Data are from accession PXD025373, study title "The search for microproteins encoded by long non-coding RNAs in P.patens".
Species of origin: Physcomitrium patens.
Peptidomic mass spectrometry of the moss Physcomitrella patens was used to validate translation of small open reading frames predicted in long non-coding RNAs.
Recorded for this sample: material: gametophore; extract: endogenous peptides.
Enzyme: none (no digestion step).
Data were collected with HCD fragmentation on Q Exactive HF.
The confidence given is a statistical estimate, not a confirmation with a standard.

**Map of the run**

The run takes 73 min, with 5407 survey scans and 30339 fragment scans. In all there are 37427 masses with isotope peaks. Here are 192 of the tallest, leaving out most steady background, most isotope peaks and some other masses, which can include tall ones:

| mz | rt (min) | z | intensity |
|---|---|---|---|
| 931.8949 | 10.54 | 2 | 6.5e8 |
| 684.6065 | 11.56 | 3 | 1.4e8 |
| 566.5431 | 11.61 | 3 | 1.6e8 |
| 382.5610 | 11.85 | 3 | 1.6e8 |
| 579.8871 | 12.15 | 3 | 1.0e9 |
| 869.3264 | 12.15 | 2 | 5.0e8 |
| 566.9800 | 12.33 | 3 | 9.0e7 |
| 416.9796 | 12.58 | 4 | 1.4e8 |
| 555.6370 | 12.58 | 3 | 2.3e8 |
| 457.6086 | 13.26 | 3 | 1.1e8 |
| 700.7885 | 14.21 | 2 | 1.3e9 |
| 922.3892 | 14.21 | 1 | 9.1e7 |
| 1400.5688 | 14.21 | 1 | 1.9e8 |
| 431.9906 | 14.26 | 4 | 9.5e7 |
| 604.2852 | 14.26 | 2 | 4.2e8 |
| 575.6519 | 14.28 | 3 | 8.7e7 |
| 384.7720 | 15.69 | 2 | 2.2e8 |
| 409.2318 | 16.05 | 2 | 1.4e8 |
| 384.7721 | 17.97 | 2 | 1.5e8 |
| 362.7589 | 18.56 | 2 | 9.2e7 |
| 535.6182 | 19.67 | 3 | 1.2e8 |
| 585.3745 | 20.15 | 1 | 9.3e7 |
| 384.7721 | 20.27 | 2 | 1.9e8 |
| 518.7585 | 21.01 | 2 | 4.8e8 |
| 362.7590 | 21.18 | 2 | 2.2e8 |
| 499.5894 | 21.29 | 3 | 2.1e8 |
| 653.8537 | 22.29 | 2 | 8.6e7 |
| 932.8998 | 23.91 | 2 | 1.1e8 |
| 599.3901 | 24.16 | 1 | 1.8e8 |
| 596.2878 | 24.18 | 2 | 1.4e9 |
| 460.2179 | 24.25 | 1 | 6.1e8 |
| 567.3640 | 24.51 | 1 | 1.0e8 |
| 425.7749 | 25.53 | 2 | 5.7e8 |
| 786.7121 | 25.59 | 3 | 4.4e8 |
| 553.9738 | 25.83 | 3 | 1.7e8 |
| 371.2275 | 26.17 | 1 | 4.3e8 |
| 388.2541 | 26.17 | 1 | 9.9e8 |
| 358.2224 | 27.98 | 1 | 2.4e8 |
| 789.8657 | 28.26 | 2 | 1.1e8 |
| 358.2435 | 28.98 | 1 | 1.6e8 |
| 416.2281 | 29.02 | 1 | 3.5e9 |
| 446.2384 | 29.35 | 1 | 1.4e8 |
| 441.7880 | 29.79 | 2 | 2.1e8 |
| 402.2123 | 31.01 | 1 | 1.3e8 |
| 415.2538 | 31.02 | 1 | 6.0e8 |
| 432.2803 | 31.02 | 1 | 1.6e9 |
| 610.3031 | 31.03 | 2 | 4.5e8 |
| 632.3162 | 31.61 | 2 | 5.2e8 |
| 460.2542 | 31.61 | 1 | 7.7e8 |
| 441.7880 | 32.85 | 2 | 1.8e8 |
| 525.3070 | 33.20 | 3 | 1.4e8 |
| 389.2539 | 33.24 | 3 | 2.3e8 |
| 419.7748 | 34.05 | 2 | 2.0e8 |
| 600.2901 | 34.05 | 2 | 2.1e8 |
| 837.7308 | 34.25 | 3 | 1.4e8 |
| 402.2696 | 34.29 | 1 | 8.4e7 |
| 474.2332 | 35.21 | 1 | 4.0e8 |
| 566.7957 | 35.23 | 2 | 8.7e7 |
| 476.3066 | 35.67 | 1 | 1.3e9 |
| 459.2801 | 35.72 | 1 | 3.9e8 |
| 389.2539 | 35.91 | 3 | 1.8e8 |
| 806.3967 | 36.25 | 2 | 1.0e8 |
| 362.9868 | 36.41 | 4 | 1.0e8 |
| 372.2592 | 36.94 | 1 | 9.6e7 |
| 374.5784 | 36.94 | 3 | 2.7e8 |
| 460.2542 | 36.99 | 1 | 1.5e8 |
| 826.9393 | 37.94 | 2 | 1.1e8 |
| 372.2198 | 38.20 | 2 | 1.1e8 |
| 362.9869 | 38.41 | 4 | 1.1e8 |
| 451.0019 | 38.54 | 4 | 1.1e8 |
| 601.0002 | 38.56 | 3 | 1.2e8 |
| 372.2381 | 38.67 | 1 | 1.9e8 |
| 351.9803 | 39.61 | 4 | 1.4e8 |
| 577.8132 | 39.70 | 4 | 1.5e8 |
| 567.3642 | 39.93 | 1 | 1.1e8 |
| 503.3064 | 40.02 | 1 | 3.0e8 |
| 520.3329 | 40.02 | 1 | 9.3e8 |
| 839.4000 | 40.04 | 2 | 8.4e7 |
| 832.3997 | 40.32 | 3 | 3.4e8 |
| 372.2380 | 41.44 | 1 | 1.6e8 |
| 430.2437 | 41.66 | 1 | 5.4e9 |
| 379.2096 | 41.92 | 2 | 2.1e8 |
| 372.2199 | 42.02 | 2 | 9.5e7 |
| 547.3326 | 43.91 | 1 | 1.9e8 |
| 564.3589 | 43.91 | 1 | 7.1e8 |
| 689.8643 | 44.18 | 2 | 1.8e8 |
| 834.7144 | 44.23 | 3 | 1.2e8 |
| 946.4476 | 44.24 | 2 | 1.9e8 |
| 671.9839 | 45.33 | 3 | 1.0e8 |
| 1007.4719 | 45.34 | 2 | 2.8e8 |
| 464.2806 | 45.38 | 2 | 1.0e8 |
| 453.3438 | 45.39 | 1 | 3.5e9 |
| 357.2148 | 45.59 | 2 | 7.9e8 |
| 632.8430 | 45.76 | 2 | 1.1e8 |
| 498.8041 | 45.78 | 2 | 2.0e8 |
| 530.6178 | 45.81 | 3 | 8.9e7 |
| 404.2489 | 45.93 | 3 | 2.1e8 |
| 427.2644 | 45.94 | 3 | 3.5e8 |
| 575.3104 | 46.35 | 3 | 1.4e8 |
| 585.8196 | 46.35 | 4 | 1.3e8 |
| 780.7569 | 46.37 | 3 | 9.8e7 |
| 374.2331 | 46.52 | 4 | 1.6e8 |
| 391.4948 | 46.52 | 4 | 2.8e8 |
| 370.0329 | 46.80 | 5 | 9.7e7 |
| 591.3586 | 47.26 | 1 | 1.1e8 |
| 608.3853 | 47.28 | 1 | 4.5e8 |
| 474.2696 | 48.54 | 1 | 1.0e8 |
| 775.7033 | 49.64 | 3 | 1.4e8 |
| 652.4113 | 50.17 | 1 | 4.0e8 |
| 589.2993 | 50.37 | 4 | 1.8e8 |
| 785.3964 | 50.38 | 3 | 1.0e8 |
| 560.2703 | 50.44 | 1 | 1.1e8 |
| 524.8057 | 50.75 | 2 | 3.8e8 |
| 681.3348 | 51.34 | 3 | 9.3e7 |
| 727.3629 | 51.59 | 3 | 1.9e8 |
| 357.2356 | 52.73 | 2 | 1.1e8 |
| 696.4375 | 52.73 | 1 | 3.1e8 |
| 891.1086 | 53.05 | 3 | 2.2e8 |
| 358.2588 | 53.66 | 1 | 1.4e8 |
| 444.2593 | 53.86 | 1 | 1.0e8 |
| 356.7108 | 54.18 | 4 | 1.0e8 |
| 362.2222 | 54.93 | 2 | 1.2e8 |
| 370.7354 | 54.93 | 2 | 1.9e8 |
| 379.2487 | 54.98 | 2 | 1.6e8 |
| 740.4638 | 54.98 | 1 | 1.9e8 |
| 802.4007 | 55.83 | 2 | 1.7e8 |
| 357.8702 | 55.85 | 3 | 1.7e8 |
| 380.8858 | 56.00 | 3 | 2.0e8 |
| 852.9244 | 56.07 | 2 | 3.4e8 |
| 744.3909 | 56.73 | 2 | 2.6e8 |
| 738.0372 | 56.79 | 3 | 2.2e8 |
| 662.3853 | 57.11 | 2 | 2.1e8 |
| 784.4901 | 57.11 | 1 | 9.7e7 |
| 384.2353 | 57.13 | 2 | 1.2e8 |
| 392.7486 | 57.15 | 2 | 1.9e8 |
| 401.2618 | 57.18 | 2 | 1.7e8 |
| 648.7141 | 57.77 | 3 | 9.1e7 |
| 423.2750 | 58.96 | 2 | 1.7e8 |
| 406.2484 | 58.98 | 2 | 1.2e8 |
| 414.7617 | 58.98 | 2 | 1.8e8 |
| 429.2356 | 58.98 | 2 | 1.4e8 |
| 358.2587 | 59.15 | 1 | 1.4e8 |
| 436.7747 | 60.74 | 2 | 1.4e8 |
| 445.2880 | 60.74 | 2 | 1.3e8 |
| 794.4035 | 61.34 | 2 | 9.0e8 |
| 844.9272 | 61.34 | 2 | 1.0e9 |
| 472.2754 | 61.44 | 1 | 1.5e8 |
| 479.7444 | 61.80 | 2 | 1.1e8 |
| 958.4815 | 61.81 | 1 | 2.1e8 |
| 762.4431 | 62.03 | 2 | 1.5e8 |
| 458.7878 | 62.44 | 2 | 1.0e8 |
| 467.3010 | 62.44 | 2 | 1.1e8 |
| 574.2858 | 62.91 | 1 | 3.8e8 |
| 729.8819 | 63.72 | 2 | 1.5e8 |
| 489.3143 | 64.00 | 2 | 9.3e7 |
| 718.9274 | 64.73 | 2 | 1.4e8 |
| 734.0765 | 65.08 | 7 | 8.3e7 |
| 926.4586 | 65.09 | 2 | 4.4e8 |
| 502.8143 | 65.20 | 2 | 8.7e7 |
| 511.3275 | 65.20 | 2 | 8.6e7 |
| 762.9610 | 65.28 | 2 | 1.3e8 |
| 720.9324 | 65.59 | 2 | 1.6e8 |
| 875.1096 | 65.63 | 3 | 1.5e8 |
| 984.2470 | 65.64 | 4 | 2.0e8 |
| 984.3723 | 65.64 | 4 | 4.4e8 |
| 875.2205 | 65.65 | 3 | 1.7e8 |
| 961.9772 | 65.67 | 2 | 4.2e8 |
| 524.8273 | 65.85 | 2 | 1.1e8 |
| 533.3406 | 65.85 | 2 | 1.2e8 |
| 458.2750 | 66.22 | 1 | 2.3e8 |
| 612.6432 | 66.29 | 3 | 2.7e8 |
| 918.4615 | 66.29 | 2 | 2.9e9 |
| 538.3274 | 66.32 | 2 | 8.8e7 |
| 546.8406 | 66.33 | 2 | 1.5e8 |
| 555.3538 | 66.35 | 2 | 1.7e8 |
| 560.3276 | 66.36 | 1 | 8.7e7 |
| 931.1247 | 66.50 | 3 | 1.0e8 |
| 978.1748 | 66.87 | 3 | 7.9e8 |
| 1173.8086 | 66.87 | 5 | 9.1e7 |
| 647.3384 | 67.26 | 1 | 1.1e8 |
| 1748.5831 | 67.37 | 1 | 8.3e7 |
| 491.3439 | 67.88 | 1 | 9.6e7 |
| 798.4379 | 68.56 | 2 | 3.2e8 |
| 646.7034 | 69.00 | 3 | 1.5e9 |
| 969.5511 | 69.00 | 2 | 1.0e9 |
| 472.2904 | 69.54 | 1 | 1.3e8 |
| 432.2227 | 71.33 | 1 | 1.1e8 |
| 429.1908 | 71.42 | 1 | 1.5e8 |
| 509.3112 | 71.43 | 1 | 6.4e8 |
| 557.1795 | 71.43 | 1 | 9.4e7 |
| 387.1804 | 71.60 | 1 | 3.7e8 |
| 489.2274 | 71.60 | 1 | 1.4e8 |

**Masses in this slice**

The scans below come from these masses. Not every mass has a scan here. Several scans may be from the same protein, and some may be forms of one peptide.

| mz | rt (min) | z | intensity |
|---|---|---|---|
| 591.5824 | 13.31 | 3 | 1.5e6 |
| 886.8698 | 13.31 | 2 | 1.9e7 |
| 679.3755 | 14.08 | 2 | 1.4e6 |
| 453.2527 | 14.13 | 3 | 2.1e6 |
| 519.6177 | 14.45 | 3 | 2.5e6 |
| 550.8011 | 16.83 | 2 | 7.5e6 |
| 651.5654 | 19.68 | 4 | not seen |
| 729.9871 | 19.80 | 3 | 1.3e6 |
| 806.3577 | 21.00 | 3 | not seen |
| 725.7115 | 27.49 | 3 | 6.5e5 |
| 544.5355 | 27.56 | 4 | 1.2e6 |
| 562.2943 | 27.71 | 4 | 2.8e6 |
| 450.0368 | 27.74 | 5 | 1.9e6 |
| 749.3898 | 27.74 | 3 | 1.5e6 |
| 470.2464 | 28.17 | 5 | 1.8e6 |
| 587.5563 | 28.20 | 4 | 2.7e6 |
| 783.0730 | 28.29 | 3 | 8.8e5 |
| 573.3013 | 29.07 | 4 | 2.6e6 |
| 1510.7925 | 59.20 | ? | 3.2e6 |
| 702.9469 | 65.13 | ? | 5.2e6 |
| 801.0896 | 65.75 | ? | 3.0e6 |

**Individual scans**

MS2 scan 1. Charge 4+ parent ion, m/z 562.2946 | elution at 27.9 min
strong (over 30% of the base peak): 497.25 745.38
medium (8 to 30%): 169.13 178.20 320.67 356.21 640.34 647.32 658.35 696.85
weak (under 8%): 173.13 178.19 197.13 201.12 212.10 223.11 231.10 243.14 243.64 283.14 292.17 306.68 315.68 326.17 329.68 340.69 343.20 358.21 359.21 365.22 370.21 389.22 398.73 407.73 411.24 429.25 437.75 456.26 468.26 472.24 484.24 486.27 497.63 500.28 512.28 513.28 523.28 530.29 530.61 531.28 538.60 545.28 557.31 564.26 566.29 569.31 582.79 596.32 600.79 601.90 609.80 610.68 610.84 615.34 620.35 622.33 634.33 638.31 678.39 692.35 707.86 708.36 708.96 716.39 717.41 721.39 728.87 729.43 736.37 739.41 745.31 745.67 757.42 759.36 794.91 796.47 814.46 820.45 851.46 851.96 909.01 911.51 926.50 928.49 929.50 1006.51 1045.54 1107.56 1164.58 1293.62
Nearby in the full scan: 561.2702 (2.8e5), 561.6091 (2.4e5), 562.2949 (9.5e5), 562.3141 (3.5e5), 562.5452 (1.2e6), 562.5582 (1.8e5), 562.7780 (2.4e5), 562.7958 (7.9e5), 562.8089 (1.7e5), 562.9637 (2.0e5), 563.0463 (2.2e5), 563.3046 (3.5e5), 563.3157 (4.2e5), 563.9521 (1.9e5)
Peptide: AGKTAAGTVPVEGTGEKKHGFFG
Match confidence: secure
Source protein: Dehydrin (LOC112290692, A0A7I4AP25)
Peak identities: 223.11 (y2), 564.26 (y5), 692.35 (y6), 820.45 (y7), 1006.51 (y9), 1107.56 (y10), 1164.58 (y11), 582.79 (y11++), 1293.62 (y12), 647.32 (y12++), 696.85 (y13++), 745.38 (y14++), 497.25 (y14+++), 794.91 (y15++), 358.21 (b4), 429.25 (b5), 500.28 (b6), 557.31 (b7), 658.35 (b8), 329.68 (b8++), 757.42 (b9), 545.28 (y10-H2O++), 638.31 (y12-H2O++), 736.37 (y14-H2O++), 411.24 (b5-H2O), 640.34 (b8-H2O), 320.67 (b8-H2O++), 739.41 (b9-H2O), 370.21 (b9-H2O++), 729.43 (a9), 169.13 (int. VP-CO), 173.13 (int. TV-CO), 197.13 (int. VP), 201.12 (int. TV), 326.17 (int. PVE), 484.24 (int. PVEGT)

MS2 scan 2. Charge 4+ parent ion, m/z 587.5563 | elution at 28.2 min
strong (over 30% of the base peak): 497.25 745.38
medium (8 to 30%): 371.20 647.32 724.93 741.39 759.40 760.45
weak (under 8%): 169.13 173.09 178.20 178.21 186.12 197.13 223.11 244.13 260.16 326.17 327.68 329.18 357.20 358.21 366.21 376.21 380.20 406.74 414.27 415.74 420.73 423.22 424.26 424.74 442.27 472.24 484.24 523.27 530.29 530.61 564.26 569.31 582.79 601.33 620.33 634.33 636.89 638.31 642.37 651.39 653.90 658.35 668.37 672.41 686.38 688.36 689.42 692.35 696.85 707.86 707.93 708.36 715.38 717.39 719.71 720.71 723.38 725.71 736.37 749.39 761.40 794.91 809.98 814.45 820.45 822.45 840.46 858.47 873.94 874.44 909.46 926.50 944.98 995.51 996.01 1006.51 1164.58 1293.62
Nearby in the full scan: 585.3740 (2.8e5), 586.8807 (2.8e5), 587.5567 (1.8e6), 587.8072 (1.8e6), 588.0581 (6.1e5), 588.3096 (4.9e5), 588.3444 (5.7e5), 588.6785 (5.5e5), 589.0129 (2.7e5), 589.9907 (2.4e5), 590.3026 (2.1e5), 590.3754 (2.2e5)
Relative to scan 1, this peptide measures about 101.05 Da heavier. Recurring here: that scan's y11, y11++, y12, y12++, y13++, y14++, y14+++ and y15++. Moved by the same mass, divided by the ion's charge: scan 1's b5 to 530.29 (b6 here), b6 to 601.33 (b7 here), b7 to 658.35 (b8 here), b8 to 759.40 (b9 here), b8++ to 380.20 (b9++ here).
Peptide: TAGKTAAGTVPVEGTGEKKHGFFG
Match confidence: secure
Source protein: Dehydrin (LOC112290692, A0A7I4AP25)
Peak identities: 223.11 (y2), 564.26 (y5), 692.35 (y6), 820.45 (y7), 1006.51 (y9), 1164.58 (y11), 582.79 (y11++), 1293.62 (y12), 647.32 (y12++), 696.85 (y13++), 745.38 (y14++), 497.25 (y14+++), 794.91 (y15++), 873.94 (y17++), 909.46 (y18++), 944.98 (y19++), 995.51 (y20++), 725.71 (y22+++), 749.39 (y23+++), 173.09 (b2), 358.21 (b4), 530.29 (b6), 601.33 (b7), 658.35 (b8), 759.40 (b9), 380.20 (b9++), 858.47 (b10), 638.31 (y12-H2O++), 736.37 (y14-H2O++), 741.39 (b9-H2O), 371.20 (b9-H2O++), 840.46 (b10-H2O), 420.73 (b10-H2O++), 169.13 (int. VP-CO), 186.12 (int. GK), 197.13 (int. VP), 244.13 (int. TAA), 326.17 (int. PVE), 329.18 (int. AGTV), 484.24 (int. PVEGT), 874.44 (y17++ iso1), 996.01 (y20++ iso1)

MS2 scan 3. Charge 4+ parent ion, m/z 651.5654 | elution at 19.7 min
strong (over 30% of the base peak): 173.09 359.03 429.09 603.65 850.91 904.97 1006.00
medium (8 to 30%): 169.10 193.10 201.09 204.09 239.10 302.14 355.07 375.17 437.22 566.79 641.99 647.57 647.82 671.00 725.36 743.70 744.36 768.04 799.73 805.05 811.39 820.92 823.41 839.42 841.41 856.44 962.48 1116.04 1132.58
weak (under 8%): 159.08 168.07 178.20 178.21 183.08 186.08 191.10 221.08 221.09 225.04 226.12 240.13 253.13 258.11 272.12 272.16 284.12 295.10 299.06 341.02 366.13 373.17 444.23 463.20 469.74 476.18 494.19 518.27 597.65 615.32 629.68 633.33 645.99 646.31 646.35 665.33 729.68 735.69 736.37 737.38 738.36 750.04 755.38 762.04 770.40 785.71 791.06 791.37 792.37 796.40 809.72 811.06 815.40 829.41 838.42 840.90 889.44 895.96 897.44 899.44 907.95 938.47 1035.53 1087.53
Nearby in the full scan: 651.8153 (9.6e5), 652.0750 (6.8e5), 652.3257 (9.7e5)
Peptide: TAEAGYSDPATTHHEEGKEKKGFL
Match confidence: probable
Source protein: Dehydrin (LOC112290692, A0A7I4AP25)
Peak identities: 770.40 (y13++), 820.92 (y14++), 856.44 (y15++), 904.97 (y16++), 603.65 (y16+++), 962.48 (y17++), 641.99 (y17+++), 1006.00 (y18++), 671.00 (y18+++), 1087.53 (y19++), 725.36 (y19+++), 1116.04 (y20++), 744.36 (y20+++), 768.04 (y21+++), 811.06 (y22+++), 173.09 (b2), 302.14 (b3), 373.17 (b4), 895.96 (y16-H2O++), 284.12 (b3-H2O), 258.11 (int. EAG), 272.12 (int. AEA), 366.13 (int. YSD), 811.39 (y22+++ iso1)

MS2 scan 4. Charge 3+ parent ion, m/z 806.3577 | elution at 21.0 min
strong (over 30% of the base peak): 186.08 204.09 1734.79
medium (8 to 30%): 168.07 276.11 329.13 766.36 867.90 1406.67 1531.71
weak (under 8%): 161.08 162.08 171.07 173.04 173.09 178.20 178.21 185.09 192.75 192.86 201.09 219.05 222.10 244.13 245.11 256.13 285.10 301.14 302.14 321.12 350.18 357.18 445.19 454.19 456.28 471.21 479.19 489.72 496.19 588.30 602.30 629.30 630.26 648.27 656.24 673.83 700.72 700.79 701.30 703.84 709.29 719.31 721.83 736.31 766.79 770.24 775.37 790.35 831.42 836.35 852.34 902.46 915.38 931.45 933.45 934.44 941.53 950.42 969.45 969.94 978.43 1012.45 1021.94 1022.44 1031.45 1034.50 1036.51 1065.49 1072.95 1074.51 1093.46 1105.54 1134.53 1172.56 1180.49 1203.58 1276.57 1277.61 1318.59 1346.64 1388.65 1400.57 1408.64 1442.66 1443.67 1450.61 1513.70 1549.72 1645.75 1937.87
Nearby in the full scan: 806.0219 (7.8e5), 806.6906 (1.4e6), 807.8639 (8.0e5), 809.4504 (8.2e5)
Peptide: ATTTNVGTAEAGYSDPATTHHEEG
Match confidence: probable
Source protein: Dehydrin (LOC112290692, A0A7I4AP25)
Peak identities: 709.29 (y6), 978.43 (y9), 489.72 (y9++), 1093.46 (y10), 1180.49 (y11), 1400.57 (y13), 700.79 (y13++), 736.31 (y14++), 836.35 (y16++), 915.38 (y18++), 1021.94 (y20++), 173.09 (b2), 588.30 (b6), 1074.51 (b12), 256.13 (b3-H2O), 357.18 (b4-H2O), 1022.44 (y20++ iso1)

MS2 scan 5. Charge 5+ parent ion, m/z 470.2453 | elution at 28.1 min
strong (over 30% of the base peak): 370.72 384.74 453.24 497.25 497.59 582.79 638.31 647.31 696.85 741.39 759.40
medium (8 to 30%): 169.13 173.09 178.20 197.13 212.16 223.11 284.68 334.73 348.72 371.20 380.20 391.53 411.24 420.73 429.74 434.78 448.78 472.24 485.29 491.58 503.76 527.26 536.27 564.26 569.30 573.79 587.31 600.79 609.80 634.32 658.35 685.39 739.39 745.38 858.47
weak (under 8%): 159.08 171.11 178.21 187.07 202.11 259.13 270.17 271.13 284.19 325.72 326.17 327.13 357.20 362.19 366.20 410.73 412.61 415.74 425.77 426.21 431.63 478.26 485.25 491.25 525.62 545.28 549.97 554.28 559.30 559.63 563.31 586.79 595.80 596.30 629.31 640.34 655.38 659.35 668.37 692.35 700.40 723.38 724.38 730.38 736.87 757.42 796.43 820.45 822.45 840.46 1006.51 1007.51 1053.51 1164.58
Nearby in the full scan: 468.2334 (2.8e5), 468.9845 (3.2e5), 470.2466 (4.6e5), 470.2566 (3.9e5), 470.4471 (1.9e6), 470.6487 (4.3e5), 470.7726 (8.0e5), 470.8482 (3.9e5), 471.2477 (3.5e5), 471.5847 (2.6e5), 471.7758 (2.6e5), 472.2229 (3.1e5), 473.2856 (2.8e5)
Same neutral mass as scan 2, at another charge and at about the same time. Recurring here: scan 2's y7, y9, y11, y11++, y12++, y13++, y14++ and y14+++.
Peptide: TAGKTAAGTVPVEGTGEKKHGFFG
Match confidence: secure
Source protein: Dehydrin (LOC112290692, A0A7I4AP25)
Peak identities: 223.11 (y2), 564.26 (y5), 692.35 (y6), 820.45 (y7), 410.73 (y7++), 1006.51 (y9), 503.76 (y9++), 554.28 (y10++), 1164.58 (y11), 582.79 (y11++), 647.31 (y12++), 696.85 (y13++), 745.38 (y14++), 497.25 (y14+++), 173.09 (b2), 658.35 (b8), 759.40 (b9), 380.20 (b9++), 858.47 (b10), 429.74 (b10++), 478.26 (b11++), 545.28 (y10-H2O++), 573.79 (y11-H2O++), 638.31 (y12-H2O++), 640.34 (b8-H2O), 741.39 (b9-H2O), 371.20 (b9-H2O++), 840.46 (b10-H2O), 420.73 (b10-H2O++), 159.08 (int. GT), 169.13 (int. VP-CO), 187.07 (int. EG), 197.13 (int. VP), 326.17 (int. PVE), 497.59 (y14+++ iso1)

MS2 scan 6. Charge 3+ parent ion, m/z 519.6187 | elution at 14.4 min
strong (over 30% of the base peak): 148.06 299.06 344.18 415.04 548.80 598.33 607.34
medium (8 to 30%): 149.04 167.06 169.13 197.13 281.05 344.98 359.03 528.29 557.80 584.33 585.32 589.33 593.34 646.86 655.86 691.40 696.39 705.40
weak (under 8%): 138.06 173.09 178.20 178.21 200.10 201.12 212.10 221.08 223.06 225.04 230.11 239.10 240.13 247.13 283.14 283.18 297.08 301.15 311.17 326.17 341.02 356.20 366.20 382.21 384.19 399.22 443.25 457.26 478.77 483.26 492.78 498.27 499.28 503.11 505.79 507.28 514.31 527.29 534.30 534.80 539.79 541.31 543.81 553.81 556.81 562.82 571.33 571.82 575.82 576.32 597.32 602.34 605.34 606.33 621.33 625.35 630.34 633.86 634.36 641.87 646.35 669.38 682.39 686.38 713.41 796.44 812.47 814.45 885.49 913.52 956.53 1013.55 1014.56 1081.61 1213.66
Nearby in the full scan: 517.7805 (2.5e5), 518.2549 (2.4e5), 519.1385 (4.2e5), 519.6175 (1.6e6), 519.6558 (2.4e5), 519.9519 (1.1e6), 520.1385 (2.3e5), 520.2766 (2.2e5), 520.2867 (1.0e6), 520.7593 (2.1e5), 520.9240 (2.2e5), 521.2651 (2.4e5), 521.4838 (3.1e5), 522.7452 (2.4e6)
Peptide: AQRTAGKTAAGTVPVE
Match confidence: secure
Source protein: Dehydrin (LOC112290692, A0A7I4AP25)
Peak identities: 148.06 (y1), 247.13 (y2), 344.18 (y3), 443.25 (y4), 200.10 (b2), 356.20 (b3), 457.26 (b4), 528.29 (b5), 713.41 (b7), 814.45 (b8), 885.49 (b9), 956.53 (b10), 478.77 (b10++), 1013.55 (b11), 507.28 (b11++), 557.80 (b12++), 1213.66 (b13), 607.34 (b13++), 655.86 (b14++), 705.40 (b15++), 326.17 (y3-H2O), 796.44 (b8-H2O), 498.27 (b11-H2O++), 548.80 (b12-H2O++), 598.33 (b13-H2O++), 646.86 (b14-H2O++), 169.13 (int. VP-CO), 173.09 (int. TA), 197.13 (int. VP), 201.12 (int. TV), 212.10 (int. TAG-H2O), 230.11 (int. TAG), 301.15 (int. TAAG)

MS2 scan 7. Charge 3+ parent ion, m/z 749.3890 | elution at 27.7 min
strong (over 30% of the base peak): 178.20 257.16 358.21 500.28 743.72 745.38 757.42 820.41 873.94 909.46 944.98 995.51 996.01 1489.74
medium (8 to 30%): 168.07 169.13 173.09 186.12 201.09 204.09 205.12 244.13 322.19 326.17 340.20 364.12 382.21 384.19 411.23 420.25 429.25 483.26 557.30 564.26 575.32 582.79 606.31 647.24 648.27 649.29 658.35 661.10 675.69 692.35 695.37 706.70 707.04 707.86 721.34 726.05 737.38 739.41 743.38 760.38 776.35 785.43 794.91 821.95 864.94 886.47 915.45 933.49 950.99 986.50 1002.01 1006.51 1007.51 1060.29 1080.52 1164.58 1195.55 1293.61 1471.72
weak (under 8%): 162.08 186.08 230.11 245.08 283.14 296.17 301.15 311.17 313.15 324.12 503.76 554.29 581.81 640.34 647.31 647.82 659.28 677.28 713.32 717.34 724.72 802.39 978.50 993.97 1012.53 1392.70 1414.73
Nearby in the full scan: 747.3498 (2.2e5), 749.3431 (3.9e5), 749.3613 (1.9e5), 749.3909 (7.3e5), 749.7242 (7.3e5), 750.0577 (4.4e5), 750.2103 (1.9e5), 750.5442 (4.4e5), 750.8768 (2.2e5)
Same neutral mass as scan 1, in a different charge state and at about the same time. Shared peaks include that scan's y6, y9, y11, y11++, y12, y12++, y14++ and y15++.
Peptide: AGKTAAGTVPVEGTGEKKHGFFG
Match confidence: secure
Source protein: Dehydrin (LOC112290692, A0A7I4AP25)
Peak identities: 564.26 (y5), 692.35 (y6), 1006.51 (y9), 503.76 (y9++), 554.29 (y10++), 1164.58 (y11), 582.79 (y11++), 1293.61 (y12), 647.31 (y12++), 1392.70 (y13), 1489.74 (y14), 745.38 (y14++), 794.91 (y15++), 873.94 (y17++), 909.46 (y18++), 944.98 (y19++), 995.51 (y20++), 706.70 (y21+++), 257.16 (b3), 358.21 (b4), 429.25 (b5), 500.28 (b6), 557.30 (b7), 658.35 (b8), 757.42 (b9), 1012.53 (b21++), 1471.72 (y14-H2O), 864.94 (y17-H2O++), 986.50 (y20-H2O++), 340.20 (b4-H2O), 411.23 (b5-H2O), 483.26 (b6-NH3), 640.34 (b8-H2O), 739.41 (b9-H2O), 743.38 (p-H2O+++), 743.72 (p-NH3+++), 173.09 (int. TA), 186.12 (int. GK), 230.11 (int. AGT), 244.13 (int. TAA), 301.15 (int. TAAG), 326.17 (int. PVE), 647.82 (y12++ iso1), 707.04 (y21+++ iso1), 996.01 (y20++ iso1), 1007.51 (y9 iso1)

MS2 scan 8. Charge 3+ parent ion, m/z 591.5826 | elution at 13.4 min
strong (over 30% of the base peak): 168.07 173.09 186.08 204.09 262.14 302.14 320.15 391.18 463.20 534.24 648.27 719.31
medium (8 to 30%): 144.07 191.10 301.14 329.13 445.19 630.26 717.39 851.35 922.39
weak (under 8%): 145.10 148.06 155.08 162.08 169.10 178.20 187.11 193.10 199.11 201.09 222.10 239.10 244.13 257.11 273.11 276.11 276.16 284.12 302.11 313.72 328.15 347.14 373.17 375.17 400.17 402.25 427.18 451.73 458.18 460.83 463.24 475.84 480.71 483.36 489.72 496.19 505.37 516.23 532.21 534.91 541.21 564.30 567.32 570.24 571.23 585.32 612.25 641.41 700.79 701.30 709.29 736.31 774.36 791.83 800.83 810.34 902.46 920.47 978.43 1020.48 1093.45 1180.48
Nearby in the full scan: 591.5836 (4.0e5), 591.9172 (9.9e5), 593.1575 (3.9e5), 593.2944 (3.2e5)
Compared with scan 4, the neutral mass is about 644.33 Da lighter. The peaks in common include that scan's y6, y9, y9++, y10, y11, y13++ and y14++.
Peptide: TAEAGYSDPATTHHEEG
Match confidence: probable
Source protein: Dehydrin (LOC112290692, A0A7I4AP25)
Peak identities: 709.29 (y6), 810.34 (y7), 978.43 (y9), 489.72 (y9++), 1093.45 (y10), 1180.48 (y11), 700.79 (y13++), 736.31 (y14++), 800.83 (y15++), 173.09 (b2), 302.14 (b3), 373.17 (b4), 480.71 (y9-H2O++), 791.83 (y15-H2O++), 155.08 (b2-H2O), 284.12 (b3-H2O), 145.10 (a2)

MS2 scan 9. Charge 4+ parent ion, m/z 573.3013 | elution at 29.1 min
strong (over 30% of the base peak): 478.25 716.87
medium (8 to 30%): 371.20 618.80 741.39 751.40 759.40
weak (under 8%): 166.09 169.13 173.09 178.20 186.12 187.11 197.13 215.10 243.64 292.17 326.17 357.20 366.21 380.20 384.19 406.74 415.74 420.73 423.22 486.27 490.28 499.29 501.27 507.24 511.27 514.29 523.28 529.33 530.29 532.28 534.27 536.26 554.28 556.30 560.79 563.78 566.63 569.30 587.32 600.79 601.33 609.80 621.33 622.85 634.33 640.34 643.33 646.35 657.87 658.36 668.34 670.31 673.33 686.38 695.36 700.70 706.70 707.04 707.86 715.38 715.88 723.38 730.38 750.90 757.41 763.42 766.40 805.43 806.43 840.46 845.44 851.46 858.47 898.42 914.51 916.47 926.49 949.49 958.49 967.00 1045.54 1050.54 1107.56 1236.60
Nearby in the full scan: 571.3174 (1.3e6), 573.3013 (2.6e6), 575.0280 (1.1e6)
Relative to scan 5, this peptide measures about 57.01 Da lighter. Shared peaks include that scan's b2, b8, b9, b9++ and b10. Moved by the same mass, divided by the ion's charge: scan 5's y5 to 507.24 (y4 here), y7 to 763.42 (y6 here), y9 to 949.49 (y8 here), y11 to 1107.56 (y10 here), y11++ to 554.28 (y10++ here).
Peptide: TAGKTAAGTVPVEGTGEKKHGFF
Match confidence: secure
Source protein: Dehydrin (LOC112290692, A0A7I4AP25)
Peak identities: 166.09 (y1), 507.24 (y4), 763.42 (y6), 949.49 (y8), 1050.54 (y9), 1107.56 (y10), 554.28 (y10++), 1236.60 (y11), 618.80 (y11++), 668.34 (y12++), 716.87 (y13++), 478.25 (y13+++), 766.40 (y14++), 511.27 (y14+++), 845.44 (y16++), 916.47 (y18++), 967.00 (y19++), 706.70 (y21+++), 730.38 (y22+++), 173.09 (b2), 530.29 (b6), 601.33 (b7), 658.36 (b8), 759.40 (b9), 380.20 (b9++), 858.47 (b10), 609.80 (y11-H2O++), 707.86 (y13-H2O++), 958.49 (y19-NH3++), 292.17 (b7-H2O++), 640.34 (b8-H2O), 741.39 (b9-H2O), 371.20 (b9-H2O++), 840.46 (b10-H2O), 420.73 (b10-H2O++), 169.13 (int. VP-CO), 186.12 (int. GK), 197.13 (int. VP), 326.17 (int. PVE), 707.04 (y21+++ iso1)

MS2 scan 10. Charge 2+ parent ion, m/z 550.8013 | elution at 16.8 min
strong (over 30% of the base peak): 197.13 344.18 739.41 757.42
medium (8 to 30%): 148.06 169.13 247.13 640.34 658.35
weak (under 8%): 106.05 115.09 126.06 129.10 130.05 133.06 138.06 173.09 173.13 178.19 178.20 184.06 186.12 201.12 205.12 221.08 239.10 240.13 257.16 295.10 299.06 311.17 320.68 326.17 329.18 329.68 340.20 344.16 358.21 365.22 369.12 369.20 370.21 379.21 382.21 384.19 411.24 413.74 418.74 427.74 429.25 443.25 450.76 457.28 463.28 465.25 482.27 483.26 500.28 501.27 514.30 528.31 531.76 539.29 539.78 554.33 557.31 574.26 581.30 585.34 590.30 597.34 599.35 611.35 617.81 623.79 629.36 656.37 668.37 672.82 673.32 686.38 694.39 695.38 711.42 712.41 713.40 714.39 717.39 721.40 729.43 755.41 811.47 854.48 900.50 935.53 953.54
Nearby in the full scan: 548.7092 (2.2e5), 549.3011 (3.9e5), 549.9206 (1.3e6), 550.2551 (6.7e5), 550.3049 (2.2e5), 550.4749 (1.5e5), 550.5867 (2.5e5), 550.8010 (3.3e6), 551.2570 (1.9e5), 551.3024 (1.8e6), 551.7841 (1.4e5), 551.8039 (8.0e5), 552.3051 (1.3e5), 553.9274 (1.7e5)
Relative to scan 6, the neutral mass is about 456.25 Da lighter. The peaks in common include that scan's y1, y2, y3 and y4. Moved by the same mass: scan 6's b7 to 257.16 (b3 here), b8 to 358.21 (b4 here), b9 to 429.25 (b5 here), b10 to 500.28 (b6 here), b11 to 557.31 (b7 here).
Peptide: AGKTAAGTVPVE
Match confidence: secure
Source protein: Dehydrin (LOC112290692, A0A7I4AP25)
Peak identities: 148.06 (y1), 247.13 (y2), 344.18 (y3), 443.25 (y4), 257.16 (b3), 358.21 (b4), 429.25 (b5), 500.28 (b6), 557.31 (b7), 658.35 (b8), 329.68 (b8++), 757.42 (b9), 379.21 (b9++), 854.48 (b10), 427.74 (b10++), 953.54 (b11), 130.05 (y1-H2O), 326.17 (y3-H2O), 240.13 (b3-NH3), 340.20 (b4-H2O), 411.24 (b5-H2O), 482.27 (b6-H2O), 483.26 (b6-NH3), 539.29 (b7-H2O), 640.34 (b8-H2O), 320.68 (b8-H2O++), 739.41 (b9-H2O), 370.21 (b9-H2O++), 418.74 (b10-H2O++), 935.53 (b11-H2O), 729.43 (a9), 169.13 (int. VP-CO), 173.09 (int. TA), 173.13 (int. TV-CO), 186.12 (int. GK), 197.13 (int. VP), 201.12 (int. TV), 329.18 (int. AGTV)

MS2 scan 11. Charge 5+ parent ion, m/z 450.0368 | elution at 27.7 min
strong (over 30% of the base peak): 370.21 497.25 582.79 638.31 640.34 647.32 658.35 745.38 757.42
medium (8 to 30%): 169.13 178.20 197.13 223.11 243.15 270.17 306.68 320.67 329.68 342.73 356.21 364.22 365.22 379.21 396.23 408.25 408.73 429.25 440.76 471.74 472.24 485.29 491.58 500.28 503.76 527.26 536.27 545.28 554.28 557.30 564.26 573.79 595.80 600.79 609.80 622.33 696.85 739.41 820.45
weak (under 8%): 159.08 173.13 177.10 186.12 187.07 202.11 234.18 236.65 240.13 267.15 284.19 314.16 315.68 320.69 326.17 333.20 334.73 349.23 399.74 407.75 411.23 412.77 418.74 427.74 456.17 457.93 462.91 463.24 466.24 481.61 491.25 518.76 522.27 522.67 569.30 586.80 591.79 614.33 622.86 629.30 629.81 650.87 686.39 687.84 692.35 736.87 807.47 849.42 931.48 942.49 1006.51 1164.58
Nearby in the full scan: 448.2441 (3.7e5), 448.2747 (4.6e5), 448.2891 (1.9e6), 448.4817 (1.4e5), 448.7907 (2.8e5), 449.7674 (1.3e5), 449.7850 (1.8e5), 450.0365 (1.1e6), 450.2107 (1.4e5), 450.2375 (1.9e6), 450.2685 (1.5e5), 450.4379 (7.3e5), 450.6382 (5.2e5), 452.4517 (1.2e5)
The same neutral mass as scan 1, at another charge and at about the same time. Shared peaks include that scan's y7, y9, y11, y11++, y12++, y13++, y14++ and y14+++.
Peptide: AGKTAAGTVPVEGTGEKKHGFFG
Match confidence: secure
Source protein: Dehydrin (LOC112290692, A0A7I4AP25)
Peak identities: 223.11 (y2), 564.26 (y5), 692.35 (y6), 820.45 (y7), 1006.51 (y9), 503.76 (y9++), 554.28 (y10++), 1164.58 (y11), 582.79 (y11++), 647.32 (y12++), 696.85 (y13++), 745.38 (y14++), 497.25 (y14+++), 429.25 (b5), 500.28 (b6), 557.30 (b7), 658.35 (b8), 329.68 (b8++), 757.42 (b9), 379.21 (b9++), 427.74 (b10++), 931.48 (y8-H2O), 466.24 (y8-H2O++), 545.28 (y10-H2O++), 573.79 (y11-H2O++), 638.31 (y12-H2O++), 687.84 (y13-H2O++), 736.87 (y14-NH3++), 240.13 (b3-NH3), 411.23 (b5-H2O), 640.34 (b8-H2O), 320.67 (b8-H2O++), 739.41 (b9-H2O), 370.21 (b9-H2O++), 418.74 (b10-H2O++), 159.08 (int. GT), 169.13 (int. VP-CO), 186.12 (int. GK), 187.07 (int. EG), 197.13 (int. VP), 326.17 (int. PVE)

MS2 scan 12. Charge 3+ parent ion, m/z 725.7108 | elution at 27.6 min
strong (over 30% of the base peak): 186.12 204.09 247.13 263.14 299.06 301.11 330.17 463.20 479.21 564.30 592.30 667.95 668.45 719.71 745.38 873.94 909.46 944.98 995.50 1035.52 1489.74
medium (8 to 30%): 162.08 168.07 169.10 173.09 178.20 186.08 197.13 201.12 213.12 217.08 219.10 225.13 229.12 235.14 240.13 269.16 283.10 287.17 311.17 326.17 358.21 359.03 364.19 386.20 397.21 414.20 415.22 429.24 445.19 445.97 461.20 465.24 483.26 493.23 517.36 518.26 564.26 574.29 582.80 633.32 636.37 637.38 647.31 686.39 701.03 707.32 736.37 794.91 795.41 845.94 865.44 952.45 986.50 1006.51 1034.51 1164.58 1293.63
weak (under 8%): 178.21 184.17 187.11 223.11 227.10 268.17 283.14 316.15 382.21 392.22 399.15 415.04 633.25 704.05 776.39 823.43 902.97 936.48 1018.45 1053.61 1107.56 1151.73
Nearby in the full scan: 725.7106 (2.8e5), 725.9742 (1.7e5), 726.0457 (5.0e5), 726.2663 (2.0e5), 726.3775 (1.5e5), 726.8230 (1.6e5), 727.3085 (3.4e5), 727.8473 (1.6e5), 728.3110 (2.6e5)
Relative to scan 7, this peptide measures about 71.03 Da lighter. Shared peaks include scan 7's y12++, y14, y14++, y15++, y17++, y18++, y19++ and y20++. Moved by the same mass: scan 7's b3 to 186.12 (b2 here), b4 to 287.17 (b3 here), b5 to 358.21 (b4 here), b9 to 686.39 (b8 here).
Peptide: GKTAAGTVPVEGTGEKKHGFFG
Match confidence: secure
Source protein: Dehydrin (LOC112290692, A0A7I4AP25)
Peak identities: 223.11 (y2), 564.26 (y5), 1006.51 (y9), 1107.56 (y10), 1164.58 (y11), 582.80 (y11++), 1293.63 (y12), 647.31 (y12++), 1489.74 (y14), 745.38 (y14++), 794.91 (y15++), 873.94 (y17++), 909.46 (y18++), 944.98 (y19++), 995.50 (y20++), 186.12 (b2), 287.17 (b3), 358.21 (b4), 686.39 (b8), 392.22 (b9++), 736.37 (y14-H2O++), 986.50 (y20-H2O++), 169.10 (b2-NH3), 269.16 (b3-H2O), 719.71 (p-H2O+++), 326.17 (int. PVE), 795.41 (y15++ iso1)

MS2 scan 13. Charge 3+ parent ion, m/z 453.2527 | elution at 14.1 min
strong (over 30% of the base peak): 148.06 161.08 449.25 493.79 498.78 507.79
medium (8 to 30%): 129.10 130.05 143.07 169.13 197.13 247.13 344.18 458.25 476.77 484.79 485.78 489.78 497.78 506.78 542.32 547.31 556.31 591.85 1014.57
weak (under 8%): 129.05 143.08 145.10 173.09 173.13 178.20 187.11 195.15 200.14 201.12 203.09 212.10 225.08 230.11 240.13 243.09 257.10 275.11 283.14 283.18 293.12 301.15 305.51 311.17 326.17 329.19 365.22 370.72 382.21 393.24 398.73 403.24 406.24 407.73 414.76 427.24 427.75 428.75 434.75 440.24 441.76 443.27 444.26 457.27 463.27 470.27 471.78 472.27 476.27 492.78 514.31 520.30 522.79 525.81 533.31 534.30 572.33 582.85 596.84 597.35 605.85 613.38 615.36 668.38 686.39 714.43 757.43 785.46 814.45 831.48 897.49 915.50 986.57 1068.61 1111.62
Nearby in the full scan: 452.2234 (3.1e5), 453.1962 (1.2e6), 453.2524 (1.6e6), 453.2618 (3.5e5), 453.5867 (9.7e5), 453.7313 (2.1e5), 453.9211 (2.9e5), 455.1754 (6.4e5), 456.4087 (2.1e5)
Compared with scan 6, the neutral mass is about 199.10 Da lighter. Shared peaks include scan 6's y1, y2 and y3. Shifted by that mass: scan 6's b5 to 329.19 (b3 here), b7 to 514.31 (b5 here), b8 to 615.36 (b6 here), b9 to 686.39 (b7 here), b10 to 757.43 (b8 here).
Peptide: RTAGKTAAGTVPVE
Match confidence: secure
Source protein: Dehydrin (LOC112290692, A0A7I4AP25)
Peak identities: 148.06 (y1), 247.13 (y2), 344.18 (y3), 329.19 (b3), 514.31 (b5), 615.36 (b6), 686.39 (b7), 757.43 (b8), 814.45 (b9), 407.73 (b9++), 915.50 (b10), 458.25 (b10++), 1014.57 (b11), 507.79 (b11++), 1111.62 (b12), 556.31 (b12++), 605.85 (b13++), 130.05 (y1-H2O), 326.17 (y3-H2O), 597.35 (b6-H2O), 668.38 (b7-H2O), 398.73 (b9-H2O++), 897.49 (b10-H2O), 449.25 (b10-H2O++), 498.78 (b11-H2O++), 547.31 (b12-H2O++), 596.84 (b13-H2O++), 986.57 (a11), 143.08 (int. AA), 145.10 (int. TA-CO), 169.13 (int. VP-CO), 173.09 (int. TA), 173.13 (int. TV-CO), 197.13 (int. VP), 201.12 (int. TV), 212.10 (int. TAG-H2O), 230.11 (int. TAG), 301.15 (int. TAAG)

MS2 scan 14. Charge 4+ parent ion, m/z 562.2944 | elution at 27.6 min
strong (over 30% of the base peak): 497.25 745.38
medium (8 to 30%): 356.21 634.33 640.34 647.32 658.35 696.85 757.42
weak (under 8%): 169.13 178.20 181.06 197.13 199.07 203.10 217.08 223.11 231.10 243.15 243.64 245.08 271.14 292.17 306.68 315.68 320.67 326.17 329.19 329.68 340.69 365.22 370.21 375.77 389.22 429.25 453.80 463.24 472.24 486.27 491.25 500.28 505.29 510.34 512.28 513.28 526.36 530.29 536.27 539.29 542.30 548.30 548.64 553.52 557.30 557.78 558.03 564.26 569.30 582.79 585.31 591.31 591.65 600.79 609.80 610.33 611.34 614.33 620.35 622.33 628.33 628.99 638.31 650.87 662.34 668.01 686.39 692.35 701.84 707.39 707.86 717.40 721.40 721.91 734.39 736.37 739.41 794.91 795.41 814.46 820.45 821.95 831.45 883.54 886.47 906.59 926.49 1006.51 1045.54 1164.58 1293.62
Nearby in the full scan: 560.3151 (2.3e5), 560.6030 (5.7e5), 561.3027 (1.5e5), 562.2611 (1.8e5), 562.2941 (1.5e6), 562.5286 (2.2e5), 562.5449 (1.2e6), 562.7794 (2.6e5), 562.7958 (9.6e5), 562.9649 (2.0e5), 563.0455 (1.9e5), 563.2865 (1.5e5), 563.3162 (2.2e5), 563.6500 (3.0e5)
Same precursor as scan 1 and at about the same time. The peaks in common include that scan's y11, y11++, y12, y12++, y13++, y14++, y14+++ and y15++.
Peptide: AGKTAAGTVPVEGTGEKKHGFFG
Match confidence: secure
Source protein: Dehydrin (LOC112290692, A0A7I4AP25)
Peak identities: 223.11 (y2), 564.26 (y5), 692.35 (y6), 820.45 (y7), 1006.51 (y9), 1164.58 (y11), 582.79 (y11++), 1293.62 (y12), 647.32 (y12++), 696.85 (y13++), 745.38 (y14++), 497.25 (y14+++), 794.91 (y15++), 429.25 (b5), 500.28 (b6), 557.30 (b7), 658.35 (b8), 329.68 (b8++), 757.42 (b9), 638.31 (y12-H2O++), 736.37 (y14-H2O++), 539.29 (b7-H2O), 640.34 (b8-H2O), 320.67 (b8-H2O++), 739.41 (b9-H2O), 370.21 (b9-H2O++), 169.13 (int. VP-CO), 197.13 (int. VP), 326.17 (int. PVE), 795.41 (y15++ iso1)

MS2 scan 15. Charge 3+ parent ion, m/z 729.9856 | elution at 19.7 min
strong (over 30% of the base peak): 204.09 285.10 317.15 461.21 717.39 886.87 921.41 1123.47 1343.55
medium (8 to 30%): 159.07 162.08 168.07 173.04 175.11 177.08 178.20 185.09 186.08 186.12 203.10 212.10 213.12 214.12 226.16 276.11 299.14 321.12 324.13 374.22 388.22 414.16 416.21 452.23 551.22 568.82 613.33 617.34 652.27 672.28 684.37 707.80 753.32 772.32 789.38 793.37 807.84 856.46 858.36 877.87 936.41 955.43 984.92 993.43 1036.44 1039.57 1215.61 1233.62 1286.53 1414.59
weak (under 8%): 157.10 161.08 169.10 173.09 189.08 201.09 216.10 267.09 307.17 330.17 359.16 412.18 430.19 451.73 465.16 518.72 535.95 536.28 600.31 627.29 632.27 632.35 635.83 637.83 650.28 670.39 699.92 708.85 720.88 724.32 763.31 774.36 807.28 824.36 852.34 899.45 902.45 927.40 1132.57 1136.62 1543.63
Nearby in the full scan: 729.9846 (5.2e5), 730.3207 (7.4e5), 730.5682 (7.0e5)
Peptide: TTNVGTAEAGYSDPATTHHEE
Match confidence: secure
Source protein: Dehydrin (LOC112290692, A0A7I4AP25)
Peak identities: 414.16 (y3), 551.22 (y4), 652.27 (y5), 753.32 (y6), 824.36 (y7), 921.41 (y8), 461.21 (y8++), 1036.44 (y9), 518.72 (y9++), 1123.47 (y10), 1286.53 (y11), 1343.55 (y12), 672.28 (y12++), 1414.59 (y13), 707.80 (y13++), 1543.63 (y14), 772.32 (y14++), 807.84 (y15++), 858.36 (y16++), 886.87 (y17++), 936.41 (y18++), 993.43 (y19++), 203.10 (b2), 317.15 (b3), 416.21 (b4), 763.31 (y14-H2O++), 877.87 (y17-H2O++), 927.40 (y18-H2O++), 984.92 (y19-NH3++), 185.09 (b2-H2O), 299.14 (b3-H2O), 175.11 (a2), 388.22 (a4), 157.10 (int. VG), 169.10 (int. PA), 173.09 (int. TA), 186.12 (int. NV-CO), 201.09 (int. AE), 214.12 (int. NV), 216.10 (int. TN), 359.16 (int. GTAE)

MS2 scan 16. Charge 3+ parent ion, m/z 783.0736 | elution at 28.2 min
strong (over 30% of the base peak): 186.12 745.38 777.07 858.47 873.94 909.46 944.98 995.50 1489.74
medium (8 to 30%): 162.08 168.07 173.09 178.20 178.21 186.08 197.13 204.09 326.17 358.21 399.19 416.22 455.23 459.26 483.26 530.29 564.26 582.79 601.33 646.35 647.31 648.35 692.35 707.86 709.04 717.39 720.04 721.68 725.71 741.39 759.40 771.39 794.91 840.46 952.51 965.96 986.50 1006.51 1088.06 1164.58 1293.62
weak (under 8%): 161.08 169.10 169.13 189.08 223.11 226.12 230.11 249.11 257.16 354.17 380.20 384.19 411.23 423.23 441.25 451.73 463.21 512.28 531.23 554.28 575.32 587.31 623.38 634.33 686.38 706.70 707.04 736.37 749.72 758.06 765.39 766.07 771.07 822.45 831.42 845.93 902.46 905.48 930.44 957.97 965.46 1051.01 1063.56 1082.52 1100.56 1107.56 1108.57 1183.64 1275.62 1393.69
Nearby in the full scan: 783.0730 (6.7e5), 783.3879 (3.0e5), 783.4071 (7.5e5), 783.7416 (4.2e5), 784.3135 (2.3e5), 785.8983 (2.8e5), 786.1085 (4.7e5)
The same neutral mass as scan 2, at another charge and at about the same time. Recurring here: scan 2's y12++, y14++, y15++, y17++, y18++, y19++, y20++ and y22+++.
Peptide: TAGKTAAGTVPVEGTGEKKHGFFG
Match confidence: secure
Source protein: Dehydrin (LOC112290692, A0A7I4AP25)
Peak identities: 223.11 (y2), 564.26 (y5), 692.35 (y6), 1006.51 (y9), 1107.56 (y10), 554.28 (y10++), 1164.58 (y11), 582.79 (y11++), 1293.62 (y12), 647.31 (y12++), 1489.74 (y14), 745.38 (y14++), 794.91 (y15++), 873.94 (y17++), 909.46 (y18++), 944.98 (y19++), 995.50 (y20++), 706.70 (y21+++), 1088.06 (y22++), 725.71 (y22+++), 173.09 (b2), 230.11 (b3), 358.21 (b4), 459.26 (b5), 530.29 (b6), 601.33 (b7), 759.40 (b9), 380.20 (b9++), 858.47 (b10), 1183.64 (b13), 1275.62 (y12-H2O), 736.37 (y14-H2O++), 986.50 (y20-H2O++), 441.25 (b5-H2O), 512.28 (b6-H2O), 741.39 (b9-H2O), 840.46 (b10-H2O), 777.07 (p-H2O+++), 169.13 (int. VP-CO), 186.12 (int. GK), 197.13 (int. VP), 257.16 (int. AGK), 326.17 (int. PVE), 416.22 (int. TGEK), 707.04 (y21+++ iso1)

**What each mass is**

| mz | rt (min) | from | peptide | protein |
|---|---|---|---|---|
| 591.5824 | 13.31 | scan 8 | TAEAGYSDPATTHHEEG | Dehydrin (A0A7I4AP25) |
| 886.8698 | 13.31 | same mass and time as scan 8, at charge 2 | TAEAGYSDPATTHHEEG | Dehydrin (A0A7I4AP25) |
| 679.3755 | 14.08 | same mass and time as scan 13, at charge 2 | RTAGKTAAGTVPVE | Dehydrin (A0A7I4AP25) |
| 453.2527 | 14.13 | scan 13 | RTAGKTAAGTVPVE | Dehydrin (A0A7I4AP25) |
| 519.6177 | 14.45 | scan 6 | AQRTAGKTAAGTVPVE | Dehydrin (A0A7I4AP25) |
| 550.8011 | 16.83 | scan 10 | AGKTAAGTVPVE | Dehydrin (A0A7I4AP25) |
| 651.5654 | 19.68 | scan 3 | TAEAGYSDPATTHHEEGKEKKGFL | Dehydrin (A0A7I4AP25) |
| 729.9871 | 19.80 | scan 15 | TTNVGTAEAGYSDPATTHHEE | Dehydrin (A0A7I4AP25) |
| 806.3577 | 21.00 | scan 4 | ATTTNVGTAEAGYSDPATTHHEEG | Dehydrin (A0A7I4AP25) |
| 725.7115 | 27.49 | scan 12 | GKTAAGTVPVEGTGEKKHGFFG | Dehydrin (A0A7I4AP25) |
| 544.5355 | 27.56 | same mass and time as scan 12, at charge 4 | GKTAAGTVPVEGTGEKKHGFFG | Dehydrin (A0A7I4AP25) |
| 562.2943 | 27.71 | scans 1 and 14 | AGKTAAGTVPVEGTGEKKHGFFG | Dehydrin (A0A7I4AP25) |
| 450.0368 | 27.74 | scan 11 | AGKTAAGTVPVEGTGEKKHGFFG | Dehydrin (A0A7I4AP25) |
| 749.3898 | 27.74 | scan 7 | AGKTAAGTVPVEGTGEKKHGFFG | Dehydrin (A0A7I4AP25) |
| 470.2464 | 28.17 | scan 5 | TAGKTAAGTVPVEGTGEKKHGFFG | Dehydrin (A0A7I4AP25) |
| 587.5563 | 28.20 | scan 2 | TAGKTAAGTVPVEGTGEKKHGFFG | Dehydrin (A0A7I4AP25) |
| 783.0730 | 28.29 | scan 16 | TAGKTAAGTVPVEGTGEKKHGFFG | Dehydrin (A0A7I4AP25) |
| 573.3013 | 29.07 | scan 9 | TAGKTAAGTVPVEGTGEKKHGFF | Dehydrin (A0A7I4AP25) |
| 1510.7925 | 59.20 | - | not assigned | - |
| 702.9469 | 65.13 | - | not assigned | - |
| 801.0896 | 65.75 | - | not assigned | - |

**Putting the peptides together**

- Scans 1, 2, 3, 4, 5, 6, 7, 8, 9, 10, 11, 12, 13, 14, 15 and 16: 11 peptides of Dehydrin (LOC112290692, A0A7I4AP25). These scans cover residues 44-74 and 123-149 of its 149 residues.